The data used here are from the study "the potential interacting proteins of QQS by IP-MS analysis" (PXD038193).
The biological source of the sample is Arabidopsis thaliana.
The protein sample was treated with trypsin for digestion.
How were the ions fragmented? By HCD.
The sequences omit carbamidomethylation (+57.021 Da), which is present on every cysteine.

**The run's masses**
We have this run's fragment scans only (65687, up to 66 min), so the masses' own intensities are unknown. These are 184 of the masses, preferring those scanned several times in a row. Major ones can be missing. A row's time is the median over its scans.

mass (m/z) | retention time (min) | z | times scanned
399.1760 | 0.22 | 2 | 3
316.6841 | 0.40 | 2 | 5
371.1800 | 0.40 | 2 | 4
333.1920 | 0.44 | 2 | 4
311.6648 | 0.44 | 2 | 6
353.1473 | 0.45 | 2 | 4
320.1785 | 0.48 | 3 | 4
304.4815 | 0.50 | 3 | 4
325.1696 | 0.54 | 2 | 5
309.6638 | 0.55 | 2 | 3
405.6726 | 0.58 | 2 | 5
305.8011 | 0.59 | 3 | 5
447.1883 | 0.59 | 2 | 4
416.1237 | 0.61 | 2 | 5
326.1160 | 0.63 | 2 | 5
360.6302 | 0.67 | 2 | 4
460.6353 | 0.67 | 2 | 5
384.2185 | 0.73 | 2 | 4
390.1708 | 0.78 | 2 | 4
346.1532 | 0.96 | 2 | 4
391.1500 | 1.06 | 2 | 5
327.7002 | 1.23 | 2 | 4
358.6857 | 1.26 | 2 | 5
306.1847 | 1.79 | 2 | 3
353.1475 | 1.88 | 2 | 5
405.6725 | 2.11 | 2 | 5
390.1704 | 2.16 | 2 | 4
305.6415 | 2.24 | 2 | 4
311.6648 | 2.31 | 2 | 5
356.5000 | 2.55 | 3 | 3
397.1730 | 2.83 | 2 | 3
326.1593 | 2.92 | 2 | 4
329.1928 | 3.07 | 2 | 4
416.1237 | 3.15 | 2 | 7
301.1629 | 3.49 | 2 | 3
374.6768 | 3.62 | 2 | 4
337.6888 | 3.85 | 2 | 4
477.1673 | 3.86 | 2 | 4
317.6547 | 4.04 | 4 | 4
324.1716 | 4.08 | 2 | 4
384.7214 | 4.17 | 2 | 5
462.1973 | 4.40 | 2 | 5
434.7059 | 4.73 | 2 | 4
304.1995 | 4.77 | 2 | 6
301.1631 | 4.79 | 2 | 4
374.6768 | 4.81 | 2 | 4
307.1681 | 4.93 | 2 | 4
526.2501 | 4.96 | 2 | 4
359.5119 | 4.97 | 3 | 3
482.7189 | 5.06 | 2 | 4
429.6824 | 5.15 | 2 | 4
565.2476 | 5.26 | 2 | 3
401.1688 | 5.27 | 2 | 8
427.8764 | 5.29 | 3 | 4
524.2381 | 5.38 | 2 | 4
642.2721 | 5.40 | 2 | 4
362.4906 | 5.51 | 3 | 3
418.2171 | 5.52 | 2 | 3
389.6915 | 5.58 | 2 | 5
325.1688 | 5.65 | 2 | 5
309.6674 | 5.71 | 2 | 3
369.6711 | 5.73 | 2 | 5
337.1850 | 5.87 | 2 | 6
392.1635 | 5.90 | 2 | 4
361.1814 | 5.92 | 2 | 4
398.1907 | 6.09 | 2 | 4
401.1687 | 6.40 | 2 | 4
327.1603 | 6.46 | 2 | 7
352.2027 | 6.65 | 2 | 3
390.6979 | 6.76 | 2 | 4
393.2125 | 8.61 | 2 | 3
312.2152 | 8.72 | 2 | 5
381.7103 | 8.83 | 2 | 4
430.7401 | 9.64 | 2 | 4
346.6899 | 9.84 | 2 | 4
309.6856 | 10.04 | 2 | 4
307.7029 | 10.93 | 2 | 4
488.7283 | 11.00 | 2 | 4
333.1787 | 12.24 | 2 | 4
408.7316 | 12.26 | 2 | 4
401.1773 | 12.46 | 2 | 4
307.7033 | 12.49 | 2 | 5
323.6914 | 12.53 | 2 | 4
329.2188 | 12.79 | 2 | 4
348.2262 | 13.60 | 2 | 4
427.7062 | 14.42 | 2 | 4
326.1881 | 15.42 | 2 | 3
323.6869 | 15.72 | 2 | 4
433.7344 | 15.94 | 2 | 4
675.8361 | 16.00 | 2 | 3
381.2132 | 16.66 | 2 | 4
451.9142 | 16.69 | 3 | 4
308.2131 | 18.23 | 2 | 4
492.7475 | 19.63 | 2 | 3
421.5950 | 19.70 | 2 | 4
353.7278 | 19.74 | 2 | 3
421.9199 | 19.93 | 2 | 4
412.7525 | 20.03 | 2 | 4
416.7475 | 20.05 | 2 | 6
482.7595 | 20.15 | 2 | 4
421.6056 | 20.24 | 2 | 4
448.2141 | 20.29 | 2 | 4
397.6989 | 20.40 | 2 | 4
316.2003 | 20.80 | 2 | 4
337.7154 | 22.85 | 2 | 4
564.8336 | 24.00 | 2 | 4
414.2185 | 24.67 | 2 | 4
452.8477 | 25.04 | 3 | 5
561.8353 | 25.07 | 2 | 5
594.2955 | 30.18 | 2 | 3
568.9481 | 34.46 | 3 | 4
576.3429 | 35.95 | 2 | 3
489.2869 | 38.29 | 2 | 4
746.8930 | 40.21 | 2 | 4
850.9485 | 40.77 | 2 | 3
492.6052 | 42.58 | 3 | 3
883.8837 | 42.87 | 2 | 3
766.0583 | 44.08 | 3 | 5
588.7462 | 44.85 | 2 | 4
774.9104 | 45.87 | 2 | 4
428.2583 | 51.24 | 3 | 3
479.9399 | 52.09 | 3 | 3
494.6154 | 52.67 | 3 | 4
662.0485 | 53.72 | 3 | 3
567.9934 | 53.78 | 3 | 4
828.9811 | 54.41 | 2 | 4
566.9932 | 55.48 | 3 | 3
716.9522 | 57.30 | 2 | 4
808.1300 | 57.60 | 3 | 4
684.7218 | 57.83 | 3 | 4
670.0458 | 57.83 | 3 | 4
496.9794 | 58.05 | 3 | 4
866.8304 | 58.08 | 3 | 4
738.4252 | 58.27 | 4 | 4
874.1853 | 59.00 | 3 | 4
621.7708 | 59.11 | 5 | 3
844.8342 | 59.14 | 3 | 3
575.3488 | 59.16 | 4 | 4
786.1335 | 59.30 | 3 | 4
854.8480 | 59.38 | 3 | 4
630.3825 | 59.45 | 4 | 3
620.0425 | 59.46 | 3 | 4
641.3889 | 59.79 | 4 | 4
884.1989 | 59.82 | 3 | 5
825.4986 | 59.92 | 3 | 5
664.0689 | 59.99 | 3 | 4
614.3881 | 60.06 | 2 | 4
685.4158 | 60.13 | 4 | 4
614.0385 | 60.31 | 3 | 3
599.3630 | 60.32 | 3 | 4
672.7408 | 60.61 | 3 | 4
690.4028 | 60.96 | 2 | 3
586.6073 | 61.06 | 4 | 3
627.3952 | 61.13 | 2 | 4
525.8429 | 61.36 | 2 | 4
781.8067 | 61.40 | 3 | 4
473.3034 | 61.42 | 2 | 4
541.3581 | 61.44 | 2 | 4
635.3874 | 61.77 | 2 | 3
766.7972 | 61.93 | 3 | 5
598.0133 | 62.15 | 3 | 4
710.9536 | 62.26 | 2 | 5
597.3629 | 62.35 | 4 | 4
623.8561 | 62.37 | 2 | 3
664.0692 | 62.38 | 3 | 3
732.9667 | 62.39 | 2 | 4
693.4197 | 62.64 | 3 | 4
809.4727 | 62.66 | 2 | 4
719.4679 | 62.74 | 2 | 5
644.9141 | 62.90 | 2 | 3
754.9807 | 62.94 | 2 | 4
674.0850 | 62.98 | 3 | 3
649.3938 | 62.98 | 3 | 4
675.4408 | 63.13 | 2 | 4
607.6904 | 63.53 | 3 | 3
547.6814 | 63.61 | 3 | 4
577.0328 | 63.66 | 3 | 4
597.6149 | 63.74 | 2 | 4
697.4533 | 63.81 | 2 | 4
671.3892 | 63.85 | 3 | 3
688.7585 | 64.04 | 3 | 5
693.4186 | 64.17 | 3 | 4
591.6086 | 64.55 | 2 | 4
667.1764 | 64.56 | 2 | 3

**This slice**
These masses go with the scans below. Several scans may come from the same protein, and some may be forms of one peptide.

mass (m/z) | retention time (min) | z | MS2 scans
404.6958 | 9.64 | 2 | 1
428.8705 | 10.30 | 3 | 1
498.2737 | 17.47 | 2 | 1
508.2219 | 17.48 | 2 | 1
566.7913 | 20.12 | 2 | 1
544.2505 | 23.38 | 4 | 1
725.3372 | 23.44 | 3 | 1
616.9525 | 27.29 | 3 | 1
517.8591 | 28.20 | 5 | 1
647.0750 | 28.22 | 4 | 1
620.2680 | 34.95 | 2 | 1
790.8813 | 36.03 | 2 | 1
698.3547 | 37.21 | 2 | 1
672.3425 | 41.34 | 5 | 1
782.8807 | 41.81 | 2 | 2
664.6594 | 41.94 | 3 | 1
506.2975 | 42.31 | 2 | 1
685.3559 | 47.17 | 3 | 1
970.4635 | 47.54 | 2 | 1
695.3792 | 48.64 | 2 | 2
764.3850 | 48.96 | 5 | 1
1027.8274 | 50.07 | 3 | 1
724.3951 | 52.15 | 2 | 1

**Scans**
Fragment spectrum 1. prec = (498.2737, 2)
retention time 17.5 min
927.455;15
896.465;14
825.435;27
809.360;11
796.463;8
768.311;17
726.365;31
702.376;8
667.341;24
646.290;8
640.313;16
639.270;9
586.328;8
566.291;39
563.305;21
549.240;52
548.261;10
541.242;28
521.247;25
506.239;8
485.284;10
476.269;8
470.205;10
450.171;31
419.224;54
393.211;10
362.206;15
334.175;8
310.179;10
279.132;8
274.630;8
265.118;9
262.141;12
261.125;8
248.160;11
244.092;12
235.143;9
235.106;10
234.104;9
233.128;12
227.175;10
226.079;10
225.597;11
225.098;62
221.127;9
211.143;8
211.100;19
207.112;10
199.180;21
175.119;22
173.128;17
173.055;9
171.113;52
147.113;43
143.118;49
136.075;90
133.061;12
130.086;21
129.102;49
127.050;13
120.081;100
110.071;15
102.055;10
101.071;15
Proposed sequence: VAVYSTIDK
How sure: 0.99
Protein: Biotin carboxylase, chloroplastic (CAC2, O04983)
Annotated peaks: 147.113 [y1], 262.141 [y2], 476.269 [y4], 563.305 [y5], 726.365 [y6], 825.435 [y7], 896.465 [y8], 171.113 [b2], 129.102 [y1-H2O], 130.086 [y1-NH3], 143.118 [a2], 334.175 [AVY internal], 136.075 [immonium Y]

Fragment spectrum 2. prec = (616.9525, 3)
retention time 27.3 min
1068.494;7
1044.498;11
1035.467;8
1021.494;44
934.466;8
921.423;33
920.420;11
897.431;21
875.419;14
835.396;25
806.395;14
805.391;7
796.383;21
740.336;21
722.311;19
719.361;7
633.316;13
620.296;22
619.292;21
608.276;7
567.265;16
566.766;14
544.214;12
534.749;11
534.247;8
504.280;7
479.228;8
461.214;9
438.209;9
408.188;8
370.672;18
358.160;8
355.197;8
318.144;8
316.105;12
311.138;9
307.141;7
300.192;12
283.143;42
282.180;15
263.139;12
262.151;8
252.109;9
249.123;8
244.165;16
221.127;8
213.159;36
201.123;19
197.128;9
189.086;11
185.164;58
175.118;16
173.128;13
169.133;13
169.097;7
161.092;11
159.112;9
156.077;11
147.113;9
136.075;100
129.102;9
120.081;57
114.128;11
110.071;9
Proposed sequence: NHPGQIGNGYAPVLDCH
How sure: 0.75
Protein: Elongation factor 1-alpha 1 (A1, P0DH99), if the peptide is right
Annotated peaks: 156.077 [y1], 316.105 [y2], 544.214 [y4], 740.336 [y6], 370.672 [y6++], 252.109 [b2], 534.247 [b5], 875.419 [b9], 438.209 [b9++], 110.071 [immonium H], 136.075 [immonium Y]

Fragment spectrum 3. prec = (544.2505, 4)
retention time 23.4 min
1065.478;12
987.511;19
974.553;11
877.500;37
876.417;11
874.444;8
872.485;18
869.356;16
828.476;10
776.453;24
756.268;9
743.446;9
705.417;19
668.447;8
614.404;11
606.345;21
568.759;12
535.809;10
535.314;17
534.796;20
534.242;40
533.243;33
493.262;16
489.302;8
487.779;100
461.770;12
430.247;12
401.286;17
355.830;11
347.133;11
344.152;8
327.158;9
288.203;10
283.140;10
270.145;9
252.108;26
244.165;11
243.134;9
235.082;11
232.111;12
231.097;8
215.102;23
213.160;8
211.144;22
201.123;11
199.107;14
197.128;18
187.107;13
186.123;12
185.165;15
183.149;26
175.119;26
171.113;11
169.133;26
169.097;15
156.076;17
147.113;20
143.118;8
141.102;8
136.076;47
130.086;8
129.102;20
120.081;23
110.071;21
Proposed sequence: NHPGQIGNGYAPVLDCHTSH
How sure: 0.90
Protein: Elongation factor 1-alpha 1 (A1, P0DH99)
Annotated peaks: 156.076 [y1], 344.152 [y3], 756.268 [y6], 869.356 [y7], 1065.478 [y9], 533.243 [y9++], 355.830 [y9+++], 568.759 [y10++], 252.108 [b2], 534.242 [b5], 235.082 [b2-NH3], 283.140 [PGQ internal], 110.071 [immonium H], 136.076 [immonium Y]

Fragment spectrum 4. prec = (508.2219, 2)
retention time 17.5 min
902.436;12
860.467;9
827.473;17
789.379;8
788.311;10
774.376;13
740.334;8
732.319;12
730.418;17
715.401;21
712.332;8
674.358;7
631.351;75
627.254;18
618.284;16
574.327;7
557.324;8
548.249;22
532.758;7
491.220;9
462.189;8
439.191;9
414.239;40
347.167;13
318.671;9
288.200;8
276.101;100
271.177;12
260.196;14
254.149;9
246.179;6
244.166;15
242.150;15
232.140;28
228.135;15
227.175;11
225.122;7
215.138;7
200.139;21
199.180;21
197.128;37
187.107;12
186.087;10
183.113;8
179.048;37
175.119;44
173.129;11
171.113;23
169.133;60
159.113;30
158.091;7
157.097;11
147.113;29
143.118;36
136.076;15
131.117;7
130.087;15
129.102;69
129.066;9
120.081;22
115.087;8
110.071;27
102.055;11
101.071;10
Proposed sequence: TAHEMGIPC
How sure: 0.98
Protein: Biotin carboxylase, chloroplastic (CAC2, O04983)
Annotated peaks: 179.048 [y1], 276.101 [y2], 439.191 [b4], 627.254 [b6], 740.334 [b7], 102.055 [immonium E], 110.071 [immonium H]

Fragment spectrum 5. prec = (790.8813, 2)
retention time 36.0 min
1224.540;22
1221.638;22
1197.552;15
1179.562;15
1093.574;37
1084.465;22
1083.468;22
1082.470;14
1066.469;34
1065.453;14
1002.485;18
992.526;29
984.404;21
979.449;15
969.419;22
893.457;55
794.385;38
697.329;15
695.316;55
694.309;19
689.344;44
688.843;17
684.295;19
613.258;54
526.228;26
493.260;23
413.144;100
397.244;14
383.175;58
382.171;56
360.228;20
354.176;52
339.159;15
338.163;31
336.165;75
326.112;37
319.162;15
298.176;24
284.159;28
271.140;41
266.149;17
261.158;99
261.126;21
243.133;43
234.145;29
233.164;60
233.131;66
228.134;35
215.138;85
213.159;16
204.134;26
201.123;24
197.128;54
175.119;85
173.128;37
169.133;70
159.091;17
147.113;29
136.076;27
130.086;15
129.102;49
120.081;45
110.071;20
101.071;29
Proposed sequence: AAQMLSGIDLDSGM(+15.99)R
How sure: 0.90
Protein: COP9 signalosome complex subunit 4 (CSN4, Q8L5U0)
Annotated peaks: 175.119 [y1], 694.309 [y6], 979.449 [y9], 1066.469 [y10], 1179.562 [y11], 271.140 [b3], 1002.485 [y10-CH4SO], 101.071 [immonium Q]

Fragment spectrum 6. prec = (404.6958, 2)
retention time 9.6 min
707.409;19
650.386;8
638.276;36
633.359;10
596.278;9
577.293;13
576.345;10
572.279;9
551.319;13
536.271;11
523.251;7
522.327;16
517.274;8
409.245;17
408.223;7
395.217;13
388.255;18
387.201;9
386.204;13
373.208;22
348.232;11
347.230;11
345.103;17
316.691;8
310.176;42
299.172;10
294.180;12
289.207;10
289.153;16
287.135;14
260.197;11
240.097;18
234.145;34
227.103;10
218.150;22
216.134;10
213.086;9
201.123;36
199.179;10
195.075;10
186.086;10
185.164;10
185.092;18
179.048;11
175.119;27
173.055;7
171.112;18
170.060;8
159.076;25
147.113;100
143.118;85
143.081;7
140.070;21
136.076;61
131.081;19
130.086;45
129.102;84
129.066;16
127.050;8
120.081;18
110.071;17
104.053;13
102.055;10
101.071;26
Proposed sequence: AVDDNFK
How sure: 0.98
Protein: COP9 signalosome complex subunit 4 (CSN4, Q8L5U0)
Annotated peaks: 147.113 [y1], 294.180 [y2], 408.223 [y3], 523.251 [y4], 638.276 [y5], 171.112 [b2], 129.102 [y1-H2O], 130.086 [y1-NH3], 143.118 [a2], 345.103 [DDN internal], 120.081 [immonium F]
Probable co-eluting peptide: TGQIVYK (2+, m/z 404.73): 159.076 [b2], 287.135 [b3], 310.176 [y2], 409.245 [y3], 522.327 [y4], 650.386 [y5], 707.409 [y6]

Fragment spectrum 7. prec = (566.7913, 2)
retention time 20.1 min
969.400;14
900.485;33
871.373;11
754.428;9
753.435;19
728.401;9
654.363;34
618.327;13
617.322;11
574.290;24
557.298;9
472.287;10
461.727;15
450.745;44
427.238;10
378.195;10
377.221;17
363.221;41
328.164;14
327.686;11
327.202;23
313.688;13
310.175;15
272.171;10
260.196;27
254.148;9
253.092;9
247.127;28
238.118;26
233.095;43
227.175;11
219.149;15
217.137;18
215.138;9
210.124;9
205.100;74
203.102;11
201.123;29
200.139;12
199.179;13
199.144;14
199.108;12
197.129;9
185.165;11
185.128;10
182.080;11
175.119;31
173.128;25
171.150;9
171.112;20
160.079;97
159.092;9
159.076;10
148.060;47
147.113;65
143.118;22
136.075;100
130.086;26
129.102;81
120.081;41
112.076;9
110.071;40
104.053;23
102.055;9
Proposed sequence: MTPTKPMVVE
How sure: 0.45
Protein: Elongation factor 1-alpha 1 (A1, P0DH99), if the peptide is right
Annotated peaks: 148.060 [y1], 247.127 [y2], 574.290 [y5], 900.485 [y8], 450.745 [y8++], 233.095 [b2], 205.100 [a2], 327.202 [PTK internal], 427.238 [PMVV internal], 654.363 [PTKPMV internal], 102.055 [immonium E], 104.053 [immonium M]

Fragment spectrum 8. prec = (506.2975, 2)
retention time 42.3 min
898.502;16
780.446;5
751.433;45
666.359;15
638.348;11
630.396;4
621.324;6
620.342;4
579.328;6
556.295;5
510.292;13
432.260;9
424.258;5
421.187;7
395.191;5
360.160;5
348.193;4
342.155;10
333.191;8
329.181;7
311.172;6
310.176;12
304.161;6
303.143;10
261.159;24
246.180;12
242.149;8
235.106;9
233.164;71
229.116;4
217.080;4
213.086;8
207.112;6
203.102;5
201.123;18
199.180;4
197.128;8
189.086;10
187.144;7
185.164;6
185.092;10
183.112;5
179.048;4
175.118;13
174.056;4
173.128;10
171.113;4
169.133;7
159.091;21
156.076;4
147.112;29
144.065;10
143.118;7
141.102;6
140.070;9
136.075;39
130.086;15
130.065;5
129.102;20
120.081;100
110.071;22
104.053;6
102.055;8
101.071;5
Proposed sequence: LFLQSLYK
How sure: 0.99
Protein: hypothetical protein (AT9943_LOCUS22015, A0A7G2FFM4)
Annotated peaks: 147.112 [y1], 310.176 [y2], 510.292 [y4], 638.348 [y5], 751.433 [y6], 898.502 [y7], 261.159 [b2], 129.102 [y1-H2O], 130.086 [y1-NH3], 620.342 [y5-H2O], 621.324 [y5-NH3], 233.164 [a2], 173.128 [SL-CO internal], 183.112 [SL-H2O internal], 201.123 [SL internal], 242.149 [LQ internal], 311.172 [LQS-H2O internal], 329.181 [LQS internal], 101.071 [immonium Q], 120.081 [immonium F], 136.075 [immonium Y]

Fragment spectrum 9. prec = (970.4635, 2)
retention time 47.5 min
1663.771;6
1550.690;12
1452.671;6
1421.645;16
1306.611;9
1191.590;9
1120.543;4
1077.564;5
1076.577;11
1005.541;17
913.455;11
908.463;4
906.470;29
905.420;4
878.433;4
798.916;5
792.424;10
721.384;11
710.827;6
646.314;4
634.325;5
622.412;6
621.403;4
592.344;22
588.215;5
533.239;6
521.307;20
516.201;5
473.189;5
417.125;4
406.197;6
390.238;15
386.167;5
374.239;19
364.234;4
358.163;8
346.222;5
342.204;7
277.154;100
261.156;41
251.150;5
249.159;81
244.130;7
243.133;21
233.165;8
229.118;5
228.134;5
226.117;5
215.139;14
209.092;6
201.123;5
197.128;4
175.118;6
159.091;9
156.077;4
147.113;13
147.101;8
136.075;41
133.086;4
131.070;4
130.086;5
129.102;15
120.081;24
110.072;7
Proposed sequence: LYLEDDDAVNAEAFINK
How sure: 0.99
Protein: COP9 signalosome complex subunit 4 (CSN4, Q8L5U0)
Annotated peaks: 147.113 [y1], 261.156 [y2], 374.239 [y3], 521.307 [y4], 592.344 [y5], 721.384 [y6], 792.424 [y7], 906.470 [y8], 1005.541 [y9], 1076.577 [y10], 1191.590 [y11], 1306.611 [y12], 1421.645 [y13], 1550.690 [y14], 1663.771 [y15], 277.154 [b2], 390.238 [b3], 129.102 [y1-H2O], 130.086 [y1-NH3], 244.130 [y2-NH3], 905.420 [y16-NH3++], 249.159 [a2], 215.139 [LE-CO internal], 228.134 [IN internal], 243.133 [LE internal], 358.163 [LED internal], 386.167 [NAEA internal], 406.197 [YLE internal], 417.125 [DDDA internal], 473.189 [LEDD internal], 120.081 [immonium F], 136.075 [immonium Y]

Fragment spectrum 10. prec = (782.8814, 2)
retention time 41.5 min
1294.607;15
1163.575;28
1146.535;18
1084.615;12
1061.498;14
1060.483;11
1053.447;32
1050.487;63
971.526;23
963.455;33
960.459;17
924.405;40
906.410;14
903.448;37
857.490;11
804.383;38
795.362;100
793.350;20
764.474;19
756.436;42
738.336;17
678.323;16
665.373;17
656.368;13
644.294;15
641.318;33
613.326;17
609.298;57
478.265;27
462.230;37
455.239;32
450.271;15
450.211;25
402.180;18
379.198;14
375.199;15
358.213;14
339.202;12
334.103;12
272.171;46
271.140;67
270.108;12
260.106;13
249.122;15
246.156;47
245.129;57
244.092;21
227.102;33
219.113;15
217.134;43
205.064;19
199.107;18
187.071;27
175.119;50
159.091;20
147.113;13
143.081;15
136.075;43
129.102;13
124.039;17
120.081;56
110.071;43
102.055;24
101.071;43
Relative to scan 5, this peptide measures about 16.00 Da lighter. The peaks in common include scan 5's b3 and y1. Moved by the same mass: that scan's y6 to 678.323, y9 to 963.455, y10 to 1050.487, y11 to 1163.575.
Proposed sequence: AAQMLSGIDLDSGMR
How sure: 0.90
Protein: COP9 signalosome complex subunit 4 (CSN4, Q8L5U0)
Annotated peaks: 175.119 [y1], 450.211 [y4], 678.323 [y6], 793.350 [y7], 963.455 [y9], 1050.487 [y10], 1163.575 [y11], 1294.607 [y12], 143.081 [b2], 271.140 [b3], 402.180 [b4], 1146.535 [y11-NH3], 101.071 [immonium Q]

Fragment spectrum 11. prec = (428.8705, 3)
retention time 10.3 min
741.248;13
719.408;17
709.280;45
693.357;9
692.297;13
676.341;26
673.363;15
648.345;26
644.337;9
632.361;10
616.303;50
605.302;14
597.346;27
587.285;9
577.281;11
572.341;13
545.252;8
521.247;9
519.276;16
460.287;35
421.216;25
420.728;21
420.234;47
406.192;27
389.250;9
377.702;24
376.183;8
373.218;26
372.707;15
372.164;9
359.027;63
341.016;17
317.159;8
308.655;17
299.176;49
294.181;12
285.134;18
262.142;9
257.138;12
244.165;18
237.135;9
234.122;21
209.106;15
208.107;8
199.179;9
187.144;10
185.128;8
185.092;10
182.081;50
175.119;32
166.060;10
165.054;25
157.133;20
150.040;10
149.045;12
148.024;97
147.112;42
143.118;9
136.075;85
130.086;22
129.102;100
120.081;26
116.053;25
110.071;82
Proposed sequence: HAYVDPNDPTR
How sure: 0.85
Protein: Classical AGP protein (At5g11680, Q9LYG2)
Annotated peaks: 175.119 [y1], 373.218 [y3], 209.106 [b2], 372.164 [b3], 110.071 [immonium H], 136.075 [immonium Y]

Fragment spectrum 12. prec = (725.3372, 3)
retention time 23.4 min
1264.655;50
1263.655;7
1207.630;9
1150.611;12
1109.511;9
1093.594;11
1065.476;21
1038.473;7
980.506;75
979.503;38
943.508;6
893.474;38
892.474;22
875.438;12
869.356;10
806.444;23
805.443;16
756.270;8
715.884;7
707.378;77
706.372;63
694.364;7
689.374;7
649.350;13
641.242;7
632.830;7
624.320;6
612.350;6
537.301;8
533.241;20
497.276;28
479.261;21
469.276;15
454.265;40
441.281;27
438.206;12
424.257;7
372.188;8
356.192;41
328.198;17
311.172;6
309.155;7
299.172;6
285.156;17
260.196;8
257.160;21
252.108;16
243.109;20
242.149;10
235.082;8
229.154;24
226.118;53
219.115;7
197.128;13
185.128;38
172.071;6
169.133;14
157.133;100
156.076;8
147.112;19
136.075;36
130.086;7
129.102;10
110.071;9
Same neutral mass as scan 3, in a different charge state and at about the same time. Recurring here: that scan's b2, y1, y6, y7, y9 and y9++.
Proposed sequence: NHPGQIGNGYAPVLDCHTSH
How sure: 0.90
Protein: Elongation factor 1-alpha 1 (A1, P0DH99)
Annotated peaks: 156.076 [y1], 243.109 [y2], 641.242 [y5], 756.270 [y6], 869.356 [y7], 1065.476 [y9], 533.241 [y9++], 252.108 [b2], 438.206 [b9++], 1038.473 [b10], 1109.511 [b11], 235.082 [b2-NH3], 110.071 [immonium H], 136.075 [immonium Y]

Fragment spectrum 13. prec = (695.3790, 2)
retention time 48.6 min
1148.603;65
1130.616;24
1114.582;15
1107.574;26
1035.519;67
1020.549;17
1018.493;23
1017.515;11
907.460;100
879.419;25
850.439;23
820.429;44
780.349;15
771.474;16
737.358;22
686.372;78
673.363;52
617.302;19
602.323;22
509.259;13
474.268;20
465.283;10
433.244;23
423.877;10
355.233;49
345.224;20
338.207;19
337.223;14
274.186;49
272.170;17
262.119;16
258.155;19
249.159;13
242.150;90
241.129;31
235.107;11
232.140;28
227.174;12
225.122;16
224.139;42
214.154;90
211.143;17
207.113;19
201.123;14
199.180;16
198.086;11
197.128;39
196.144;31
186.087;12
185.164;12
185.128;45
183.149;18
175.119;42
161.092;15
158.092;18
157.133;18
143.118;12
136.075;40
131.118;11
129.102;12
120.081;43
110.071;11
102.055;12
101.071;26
Proposed sequence: QLLQSFAQELGR
How sure: 0.99
Protein: COP9 signalosome complex subunit 4 (CSN4, Q8L5U0)
Annotated peaks: 175.119 [y1], 232.140 [y2], 345.224 [y3], 474.268 [y4], 602.323 [y5], 673.363 [y6], 820.429 [y7], 907.460 [y8], 1035.519 [y9], 1148.603 [y10], 242.150 [b2], 355.233 [b3], 158.092 [y1-NH3], 1017.515 [y9-H2O], 1018.493 [y9-NH3], 509.259 [y9-H2O++], 224.139 [b2-H2O], 225.122 [b2-NH3], 337.223 [b3-H2O], 338.207 [b3-NH3], 465.283 [b4-H2O], 101.071 [a1], 214.154 [a2], 686.372 [prec-H2O++], 199.180 [LL-CO internal], 207.113 [SF-CO internal], 227.174 [LL internal], 235.107 [SF internal], 102.055 [immonium E], 120.081 [immonium F]

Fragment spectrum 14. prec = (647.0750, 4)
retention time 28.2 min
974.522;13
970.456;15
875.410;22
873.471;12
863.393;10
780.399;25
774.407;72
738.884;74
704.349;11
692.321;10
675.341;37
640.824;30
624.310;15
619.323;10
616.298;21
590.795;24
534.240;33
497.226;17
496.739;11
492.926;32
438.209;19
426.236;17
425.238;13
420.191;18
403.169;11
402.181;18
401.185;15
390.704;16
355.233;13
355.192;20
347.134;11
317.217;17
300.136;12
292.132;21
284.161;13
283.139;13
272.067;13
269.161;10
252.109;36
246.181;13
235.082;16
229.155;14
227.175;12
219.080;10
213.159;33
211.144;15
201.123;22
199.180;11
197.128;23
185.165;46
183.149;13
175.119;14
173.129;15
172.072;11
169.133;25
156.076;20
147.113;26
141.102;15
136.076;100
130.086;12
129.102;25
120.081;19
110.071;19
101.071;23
Against scan 12, the neutral mass is about 411.28 Da heavier. The peaks in common include that scan's b2 and b9++. Moved by the same mass, divided by the ion's charge: scan 12's y9++ to 738.884 (y13++ here).
Proposed sequence: NHPGQIGNGYAPVLDCHTSHIAVK
How sure: 0.90
Protein: Elongation factor 1-alpha 1 (A1, P0DH99)
Annotated peaks: 147.113 [y1], 246.181 [y2], 317.217 [y3], 640.824 [y11++], 738.884 [y13++], 492.926 [y13+++], 774.407 [y14++], 252.109 [b2], 534.240 [b5], 704.349 [b7], 875.410 [b9], 438.209 [b9++], 129.102 [y1-H2O], 130.086 [y1-NH3], 229.155 [y2-NH3], 235.082 [b2-NH3], 401.185 [b8-NH3++], 169.133 [PV-CO internal], 172.072 [GN internal], 185.165 [VL-CO internal], 197.128 [PV internal], 213.159 [VL internal], 283.139 [PGQ internal], 425.238 [PVLD internal], 101.071 [immonium Q], 110.071 [immonium H], 136.076 [immonium Y]

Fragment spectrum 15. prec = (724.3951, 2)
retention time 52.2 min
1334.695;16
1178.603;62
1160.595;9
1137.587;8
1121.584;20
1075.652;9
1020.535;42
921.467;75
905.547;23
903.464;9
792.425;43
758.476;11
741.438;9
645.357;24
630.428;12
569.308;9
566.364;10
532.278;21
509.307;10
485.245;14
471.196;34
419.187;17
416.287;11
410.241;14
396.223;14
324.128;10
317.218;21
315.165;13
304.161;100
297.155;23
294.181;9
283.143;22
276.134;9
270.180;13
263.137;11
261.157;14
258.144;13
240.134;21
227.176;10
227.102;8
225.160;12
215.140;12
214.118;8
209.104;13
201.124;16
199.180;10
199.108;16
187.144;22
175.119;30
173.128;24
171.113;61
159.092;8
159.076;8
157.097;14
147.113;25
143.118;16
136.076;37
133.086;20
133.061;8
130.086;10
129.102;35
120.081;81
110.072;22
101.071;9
Proposed sequence: IGVGTVEFLLDER
How sure: 0.99
Protein: Biotin carboxylase, chloroplastic (CAC2, O04983)
Annotated peaks: 175.119 [y1], 304.161 [y2], 419.187 [y3], 645.357 [y5], 792.425 [y6], 921.467 [y7], 1020.535 [y8], 1121.584 [y9], 1178.603 [y10], 1334.695 [y12], 171.113 [b2], 270.180 [b3], 903.464 [y7-H2O], 1160.595 [y10-H2O], 410.241 [b5-H2O], 509.307 [b6-H2O], 143.118 [a2], 129.102 [GV-CO internal], 157.097 [GV internal], 159.076 [GT internal], 173.128 [TV-CO internal], 199.180 [LL-CO internal], 201.124 [TV internal], 214.118 [GVG internal], 227.176 [LL internal], 240.134 [VGT-H2O internal], 258.144 [VGT internal], 261.157 [FL internal], 315.165 [GVGT internal], 120.081 [immonium F]

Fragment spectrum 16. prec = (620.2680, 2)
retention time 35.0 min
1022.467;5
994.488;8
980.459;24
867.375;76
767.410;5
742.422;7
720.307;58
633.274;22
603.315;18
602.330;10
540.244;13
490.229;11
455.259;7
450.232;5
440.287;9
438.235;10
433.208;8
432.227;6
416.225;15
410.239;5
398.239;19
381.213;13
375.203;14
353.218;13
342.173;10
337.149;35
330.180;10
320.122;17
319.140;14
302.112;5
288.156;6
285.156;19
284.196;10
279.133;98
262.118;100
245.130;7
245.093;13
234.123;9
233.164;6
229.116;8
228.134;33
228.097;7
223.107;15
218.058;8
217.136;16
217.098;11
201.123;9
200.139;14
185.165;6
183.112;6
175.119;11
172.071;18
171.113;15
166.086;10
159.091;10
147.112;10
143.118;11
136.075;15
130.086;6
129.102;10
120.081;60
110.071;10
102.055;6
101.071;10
Proposed sequence: GCTMLHPGYGF
How sure: 0.40
Protein: Biotin carboxylase, chloroplastic (CAC2, O04983), if the peptide is right
Annotated peaks: 166.086 [y1], 223.107 [y2], 540.244 [y5], 1022.467 [y9], 218.058 [b2], 110.071 [immonium H], 120.081 [immonium F], 136.075 [immonium Y]

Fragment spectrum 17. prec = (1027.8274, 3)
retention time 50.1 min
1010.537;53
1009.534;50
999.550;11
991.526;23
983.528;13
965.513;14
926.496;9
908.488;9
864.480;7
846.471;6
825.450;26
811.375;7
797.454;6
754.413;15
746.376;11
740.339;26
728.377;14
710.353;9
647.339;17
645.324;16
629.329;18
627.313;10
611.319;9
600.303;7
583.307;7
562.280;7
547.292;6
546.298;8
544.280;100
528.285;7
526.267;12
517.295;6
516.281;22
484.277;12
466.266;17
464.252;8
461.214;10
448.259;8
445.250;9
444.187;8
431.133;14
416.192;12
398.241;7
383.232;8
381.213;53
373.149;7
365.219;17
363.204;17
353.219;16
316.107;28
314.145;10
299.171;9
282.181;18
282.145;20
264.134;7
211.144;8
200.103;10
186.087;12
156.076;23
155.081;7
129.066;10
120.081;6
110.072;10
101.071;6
Proposed sequence: GAANFTSQVIIMNHPGQIGNGYAPVLDCH
How sure: 0.90
Protein: Elongation factor 1-alpha 1 (A1, P0DH99)
Annotated peaks: 156.076 [y1], 316.107 [y2], 431.133 [y3], 740.339 [y6], 811.375 [y7], 129.066 [b2], 200.103 [b3], 314.145 [b4], 461.214 [b5], 444.187 [b5-NH3], 101.071 [a2], 110.072 [immonium H], 120.081 [immonium F]

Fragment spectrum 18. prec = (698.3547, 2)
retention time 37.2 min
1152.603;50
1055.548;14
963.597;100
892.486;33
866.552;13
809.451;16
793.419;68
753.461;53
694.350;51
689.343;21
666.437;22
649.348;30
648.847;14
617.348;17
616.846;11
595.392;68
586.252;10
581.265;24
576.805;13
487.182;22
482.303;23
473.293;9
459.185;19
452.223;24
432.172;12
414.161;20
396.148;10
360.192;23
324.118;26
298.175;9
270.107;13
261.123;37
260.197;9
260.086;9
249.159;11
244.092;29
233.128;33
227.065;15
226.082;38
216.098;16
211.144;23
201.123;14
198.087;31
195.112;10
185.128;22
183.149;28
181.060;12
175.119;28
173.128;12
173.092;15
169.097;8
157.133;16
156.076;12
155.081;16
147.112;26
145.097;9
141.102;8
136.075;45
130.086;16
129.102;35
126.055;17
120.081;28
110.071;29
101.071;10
Proposed sequence: QDPYVVLEYGGR
How sure: 0.90
Protein: Uncharacterized protein AT4g34150 (At4g34150, O49490)
Annotated peaks: 175.119 [y1], 452.223 [y4], 581.265 [y5], 694.350 [y6], 793.419 [y7], 892.486 [y8], 1055.548 [y9], 1152.603 [y10], 576.805 [y10++], 244.092 [b2], 226.082 [b2-H2O], 227.065 [b2-NH3], 324.118 [b3-NH3], 487.182 [b4-NH3], 586.252 [b5-NH3], 101.071 [a1], 216.098 [a2], 689.343 [prec-H2O++], 360.192 [PYV internal], 136.075 [immonium Y]

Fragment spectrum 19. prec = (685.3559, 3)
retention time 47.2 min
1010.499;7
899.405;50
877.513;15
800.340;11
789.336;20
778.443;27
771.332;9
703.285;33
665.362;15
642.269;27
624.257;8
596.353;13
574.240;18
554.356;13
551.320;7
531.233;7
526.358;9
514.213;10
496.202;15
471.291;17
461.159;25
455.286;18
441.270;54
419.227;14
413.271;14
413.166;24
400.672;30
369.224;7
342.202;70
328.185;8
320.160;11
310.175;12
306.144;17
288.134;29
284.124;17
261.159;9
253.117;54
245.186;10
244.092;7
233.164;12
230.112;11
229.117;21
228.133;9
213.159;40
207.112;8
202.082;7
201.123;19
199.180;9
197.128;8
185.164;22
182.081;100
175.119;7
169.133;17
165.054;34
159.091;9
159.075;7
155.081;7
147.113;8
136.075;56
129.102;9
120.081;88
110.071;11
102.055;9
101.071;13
Proposed sequence: ASFLVSNSQNEVLNLQYK
How sure: 0.99
Protein: COP9 signalosome complex subunit 4 (CSN4, Q8L5U0)
Annotated peaks: 147.113 [y1], 310.175 [y2], 551.320 [y4], 665.362 [y5], 778.443 [y6], 877.513 [y7], 159.075 [b2], 306.144 [b3], 419.227 [b4], 129.102 [y1-H2O], 288.134 [b3-H2O], 342.202 [EVL internal], 101.071 [immonium Q], 102.055 [immonium E], 120.081 [immonium F], 136.075 [immonium Y]

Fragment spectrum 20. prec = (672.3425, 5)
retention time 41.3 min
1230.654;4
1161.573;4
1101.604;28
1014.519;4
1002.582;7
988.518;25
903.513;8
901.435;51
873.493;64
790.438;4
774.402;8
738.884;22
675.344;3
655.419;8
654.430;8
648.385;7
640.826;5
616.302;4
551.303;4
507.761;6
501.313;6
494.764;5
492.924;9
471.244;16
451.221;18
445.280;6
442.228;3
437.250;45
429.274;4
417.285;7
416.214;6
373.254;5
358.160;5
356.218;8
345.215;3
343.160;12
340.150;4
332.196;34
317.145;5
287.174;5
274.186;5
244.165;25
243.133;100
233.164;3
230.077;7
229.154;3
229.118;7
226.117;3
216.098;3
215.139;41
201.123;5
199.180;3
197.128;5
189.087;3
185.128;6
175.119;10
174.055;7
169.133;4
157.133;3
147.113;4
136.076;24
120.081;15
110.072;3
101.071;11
Compared with scan 14, the neutral mass is about 772.41 Da heavier. The peaks in common include scan 14's y1, y11++, y13+++ and y14++.
Proposed sequence: TSQVIIMNHPGQIGNGYAPVLDCHTSHIAVK
How sure: 0.80
Protein: Elongation factor 1-alpha 1 (A1, P0DH99), if the peptide is right
Annotated peaks: 147.113 [y1], 640.826 [y11++], 492.924 [y13+++], 774.402 [y14++], 1014.519 [y28+++], 189.087 [b2], 317.145 [b3], 416.214 [b4], 738.884 [b14++], 229.154 [y2-NH3], 1161.573 [b11-NH3], 101.071 [immonium Q], 110.072 [immonium H], 136.076 [immonium Y]

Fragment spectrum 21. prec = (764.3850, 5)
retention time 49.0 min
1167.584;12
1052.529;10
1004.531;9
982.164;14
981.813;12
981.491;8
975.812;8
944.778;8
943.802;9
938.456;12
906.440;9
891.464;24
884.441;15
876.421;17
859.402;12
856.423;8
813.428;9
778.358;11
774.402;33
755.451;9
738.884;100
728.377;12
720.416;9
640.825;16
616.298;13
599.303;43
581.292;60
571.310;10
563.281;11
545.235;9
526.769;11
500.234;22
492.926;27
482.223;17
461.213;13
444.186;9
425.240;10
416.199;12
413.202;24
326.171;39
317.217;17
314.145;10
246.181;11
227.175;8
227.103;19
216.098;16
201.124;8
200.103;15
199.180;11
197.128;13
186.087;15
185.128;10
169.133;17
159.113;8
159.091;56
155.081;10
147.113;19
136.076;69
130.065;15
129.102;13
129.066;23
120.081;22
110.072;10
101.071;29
Against scan 17, the neutral mass is about 736.43 Da heavier. Recurring here: scan 17's b2, b3, b4 and b5. Moved by the same mass: scan 17's y2 to 1052.529 (y9 here).
Proposed sequence: GAANFTSQVIIMNHPGQIGNGYAPVLDCHTSHIAVK
How sure: 0.90
Protein: Elongation factor 1-alpha 1 (A1, P0DH99)
Annotated peaks: 147.113 [y1], 246.181 [y2], 317.217 [y3], 159.113 [y3++], 1052.529 [y9], 526.769 [y9++], 640.825 [y11++], 738.884 [y13++], 492.926 [y13+++], 774.402 [y14++], 884.441 [y16++], 1167.584 [y22++], 943.802 [y26+++], 981.491 [y27+++], 129.066 [b2], 200.103 [b3], 314.145 [b4], 461.213 [b5], 876.421 [b9], 129.102 [y1-H2O], 444.186 [b5-NH3], 545.235 [b6-NH3], 101.071 [a2], 155.081 [PG internal], 169.133 [PV-CO internal], 185.128 [IA internal], 186.087 [AN internal], 197.128 [PV internal], 199.180 [II-CO internal], 216.098 [SQ internal], 227.175 [II internal], 425.240 [PVLD internal], 110.072 [immonium H], 120.081 [immonium F], 136.076 [immonium Y]

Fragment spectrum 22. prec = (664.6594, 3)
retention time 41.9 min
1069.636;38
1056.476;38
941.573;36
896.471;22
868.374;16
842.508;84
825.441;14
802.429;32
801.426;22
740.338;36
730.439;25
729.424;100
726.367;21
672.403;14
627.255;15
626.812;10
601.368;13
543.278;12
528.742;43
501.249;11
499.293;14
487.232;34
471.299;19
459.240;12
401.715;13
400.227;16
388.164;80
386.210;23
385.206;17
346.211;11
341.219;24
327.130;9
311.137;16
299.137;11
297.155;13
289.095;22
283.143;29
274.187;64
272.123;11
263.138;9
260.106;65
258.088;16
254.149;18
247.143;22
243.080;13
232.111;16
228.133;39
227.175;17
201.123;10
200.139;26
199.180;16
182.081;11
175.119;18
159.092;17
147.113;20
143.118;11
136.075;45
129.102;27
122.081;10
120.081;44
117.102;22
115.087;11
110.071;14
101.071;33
Relative to scan 1, this peptide measures about 996.42 Da heavier. Recurring here: that scan's y1, y6, y7 and y8.
Proposed sequence: TAHEMGIPCVAVYSTIDK
How sure: 0.90
Protein: Biotin carboxylase, chloroplastic (CAC2, O04983)
Annotated peaks: 147.113 [y1], 726.367 [y6], 825.441 [y7], 896.471 [y8], 626.812 [y11++], 627.255 [b6], 740.338 [b7], 129.102 [y1-H2O], 459.240 [y4-NH3], 110.071 [immonium H], 136.075 [immonium Y]

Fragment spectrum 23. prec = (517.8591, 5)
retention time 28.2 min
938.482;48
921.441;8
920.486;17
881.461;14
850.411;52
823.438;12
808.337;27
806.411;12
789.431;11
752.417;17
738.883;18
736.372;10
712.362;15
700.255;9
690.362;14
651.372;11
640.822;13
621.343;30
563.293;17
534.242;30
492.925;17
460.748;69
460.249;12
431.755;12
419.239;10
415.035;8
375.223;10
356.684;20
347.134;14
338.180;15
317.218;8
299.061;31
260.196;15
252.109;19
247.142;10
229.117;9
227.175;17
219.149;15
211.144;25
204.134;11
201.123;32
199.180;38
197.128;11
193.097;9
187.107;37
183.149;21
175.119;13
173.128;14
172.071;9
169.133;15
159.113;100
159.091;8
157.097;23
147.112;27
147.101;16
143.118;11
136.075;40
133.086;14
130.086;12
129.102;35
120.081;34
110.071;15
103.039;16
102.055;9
The same neutral mass as scan 14, at another charge and at about the same time. Recurring here: that scan's b2, b5, y1, y3, y11++, y13++ and y13+++.
Proposed sequence: NHPGQIGNGYAPVLDCHTSHIAVK
How sure: 0.90
Protein: Elongation factor 1-alpha 1 (A1, P0DH99)
Annotated peaks: 147.112 [y1], 317.218 [y3], 159.113 [y3++], 640.822 [y11++], 690.362 [y12++], 738.883 [y13++], 492.925 [y13+++], 252.109 [b2], 534.242 [b5], 129.102 [y1-H2O], 130.086 [y1-NH3], 338.180 [SHI internal], 110.071 [immonium H], 136.075 [immonium Y]

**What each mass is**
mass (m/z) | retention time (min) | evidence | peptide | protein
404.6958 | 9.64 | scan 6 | AVDDNFK | CSN4
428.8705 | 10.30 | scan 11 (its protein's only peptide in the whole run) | HAYVDPNDPTR | Classical AGP protein (Q9LYG2) (rests on one peptide)
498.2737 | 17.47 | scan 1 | VAVYSTIDK | CAC2
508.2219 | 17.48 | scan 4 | TAHEMGIPC | CAC2
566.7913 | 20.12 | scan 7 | MTPTKPMVVE (only a guess) | A1, if the peptide is right
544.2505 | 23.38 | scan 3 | NHPGQIGNGYAPVLDCHTSH | A1
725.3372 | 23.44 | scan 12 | NHPGQIGNGYAPVLDCHTSH | A1
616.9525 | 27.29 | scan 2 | NHPGQIGNGYAPVLDCH (uncertain) | A1, if the peptide is right
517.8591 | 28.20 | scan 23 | NHPGQIGNGYAPVLDCHTSHIAVK | A1
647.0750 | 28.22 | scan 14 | NHPGQIGNGYAPVLDCHTSHIAVK | A1
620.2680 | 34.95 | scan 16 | GCTMLHPGYGF (only a guess) | CAC2, if the peptide is right
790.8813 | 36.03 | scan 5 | AAQMLSGIDLDSGM(+15.99)R | CSN4
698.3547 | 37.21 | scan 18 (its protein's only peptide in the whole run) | QDPYVVLEYGGR | Uncharacterized protein AT4g34150 (O49490) (rests on one peptide)
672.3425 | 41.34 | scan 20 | TSQVIIMNHPGQIGNGYAPVLDCHTSHIAVK (uncertain) | A1, if the peptide is right
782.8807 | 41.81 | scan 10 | AAQMLSGIDLDSGMR | CSN4
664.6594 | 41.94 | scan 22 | TAHEMGIPCVAVYSTIDK | CAC2
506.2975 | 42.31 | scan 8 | LFLQSLYK | hypothetical protein (A0A7G2FFM4)
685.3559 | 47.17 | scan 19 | ASFLVSNSQNEVLNLQYK | CSN4
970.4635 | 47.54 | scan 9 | LYLEDDDAVNAEAFINK | CSN4
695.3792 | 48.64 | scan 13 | QLLQSFAQELGR | CSN4
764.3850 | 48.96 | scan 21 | GAANFTSQVIIMNHPGQIGNGYAPVLDCHTSHIAVK | A1
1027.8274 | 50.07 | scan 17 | GAANFTSQVIIMNHPGQIGNGYAPVLDCH | A1
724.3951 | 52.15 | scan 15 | IGVGTVEFLLDER | CAC2

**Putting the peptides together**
- Scans 1, 4, 15 and 22: 4 peptides of Biotin carboxylase, chloroplastic (CAC2, O04983). These scans cover residues 92-109 and 341-353 of its 537 residues. Scan 16 may belong here too.
- Scans 3, 12, 14, 17, 21 and 23: 4 peptides of Elongation factor 1-alpha 1 (A1, P0DH99). These scans cover residues 324-359 of its 449 residues. Scans 2, 7 and 20 may belong here too.
- Scans 5, 6, 9, 10, 13 and 19: 5 peptides of COP9 signalosome complex subunit 4 (CSN4, Q8L5U0). These scans cover residues 56-67, 115-136 and 146-180 of its 397 residues.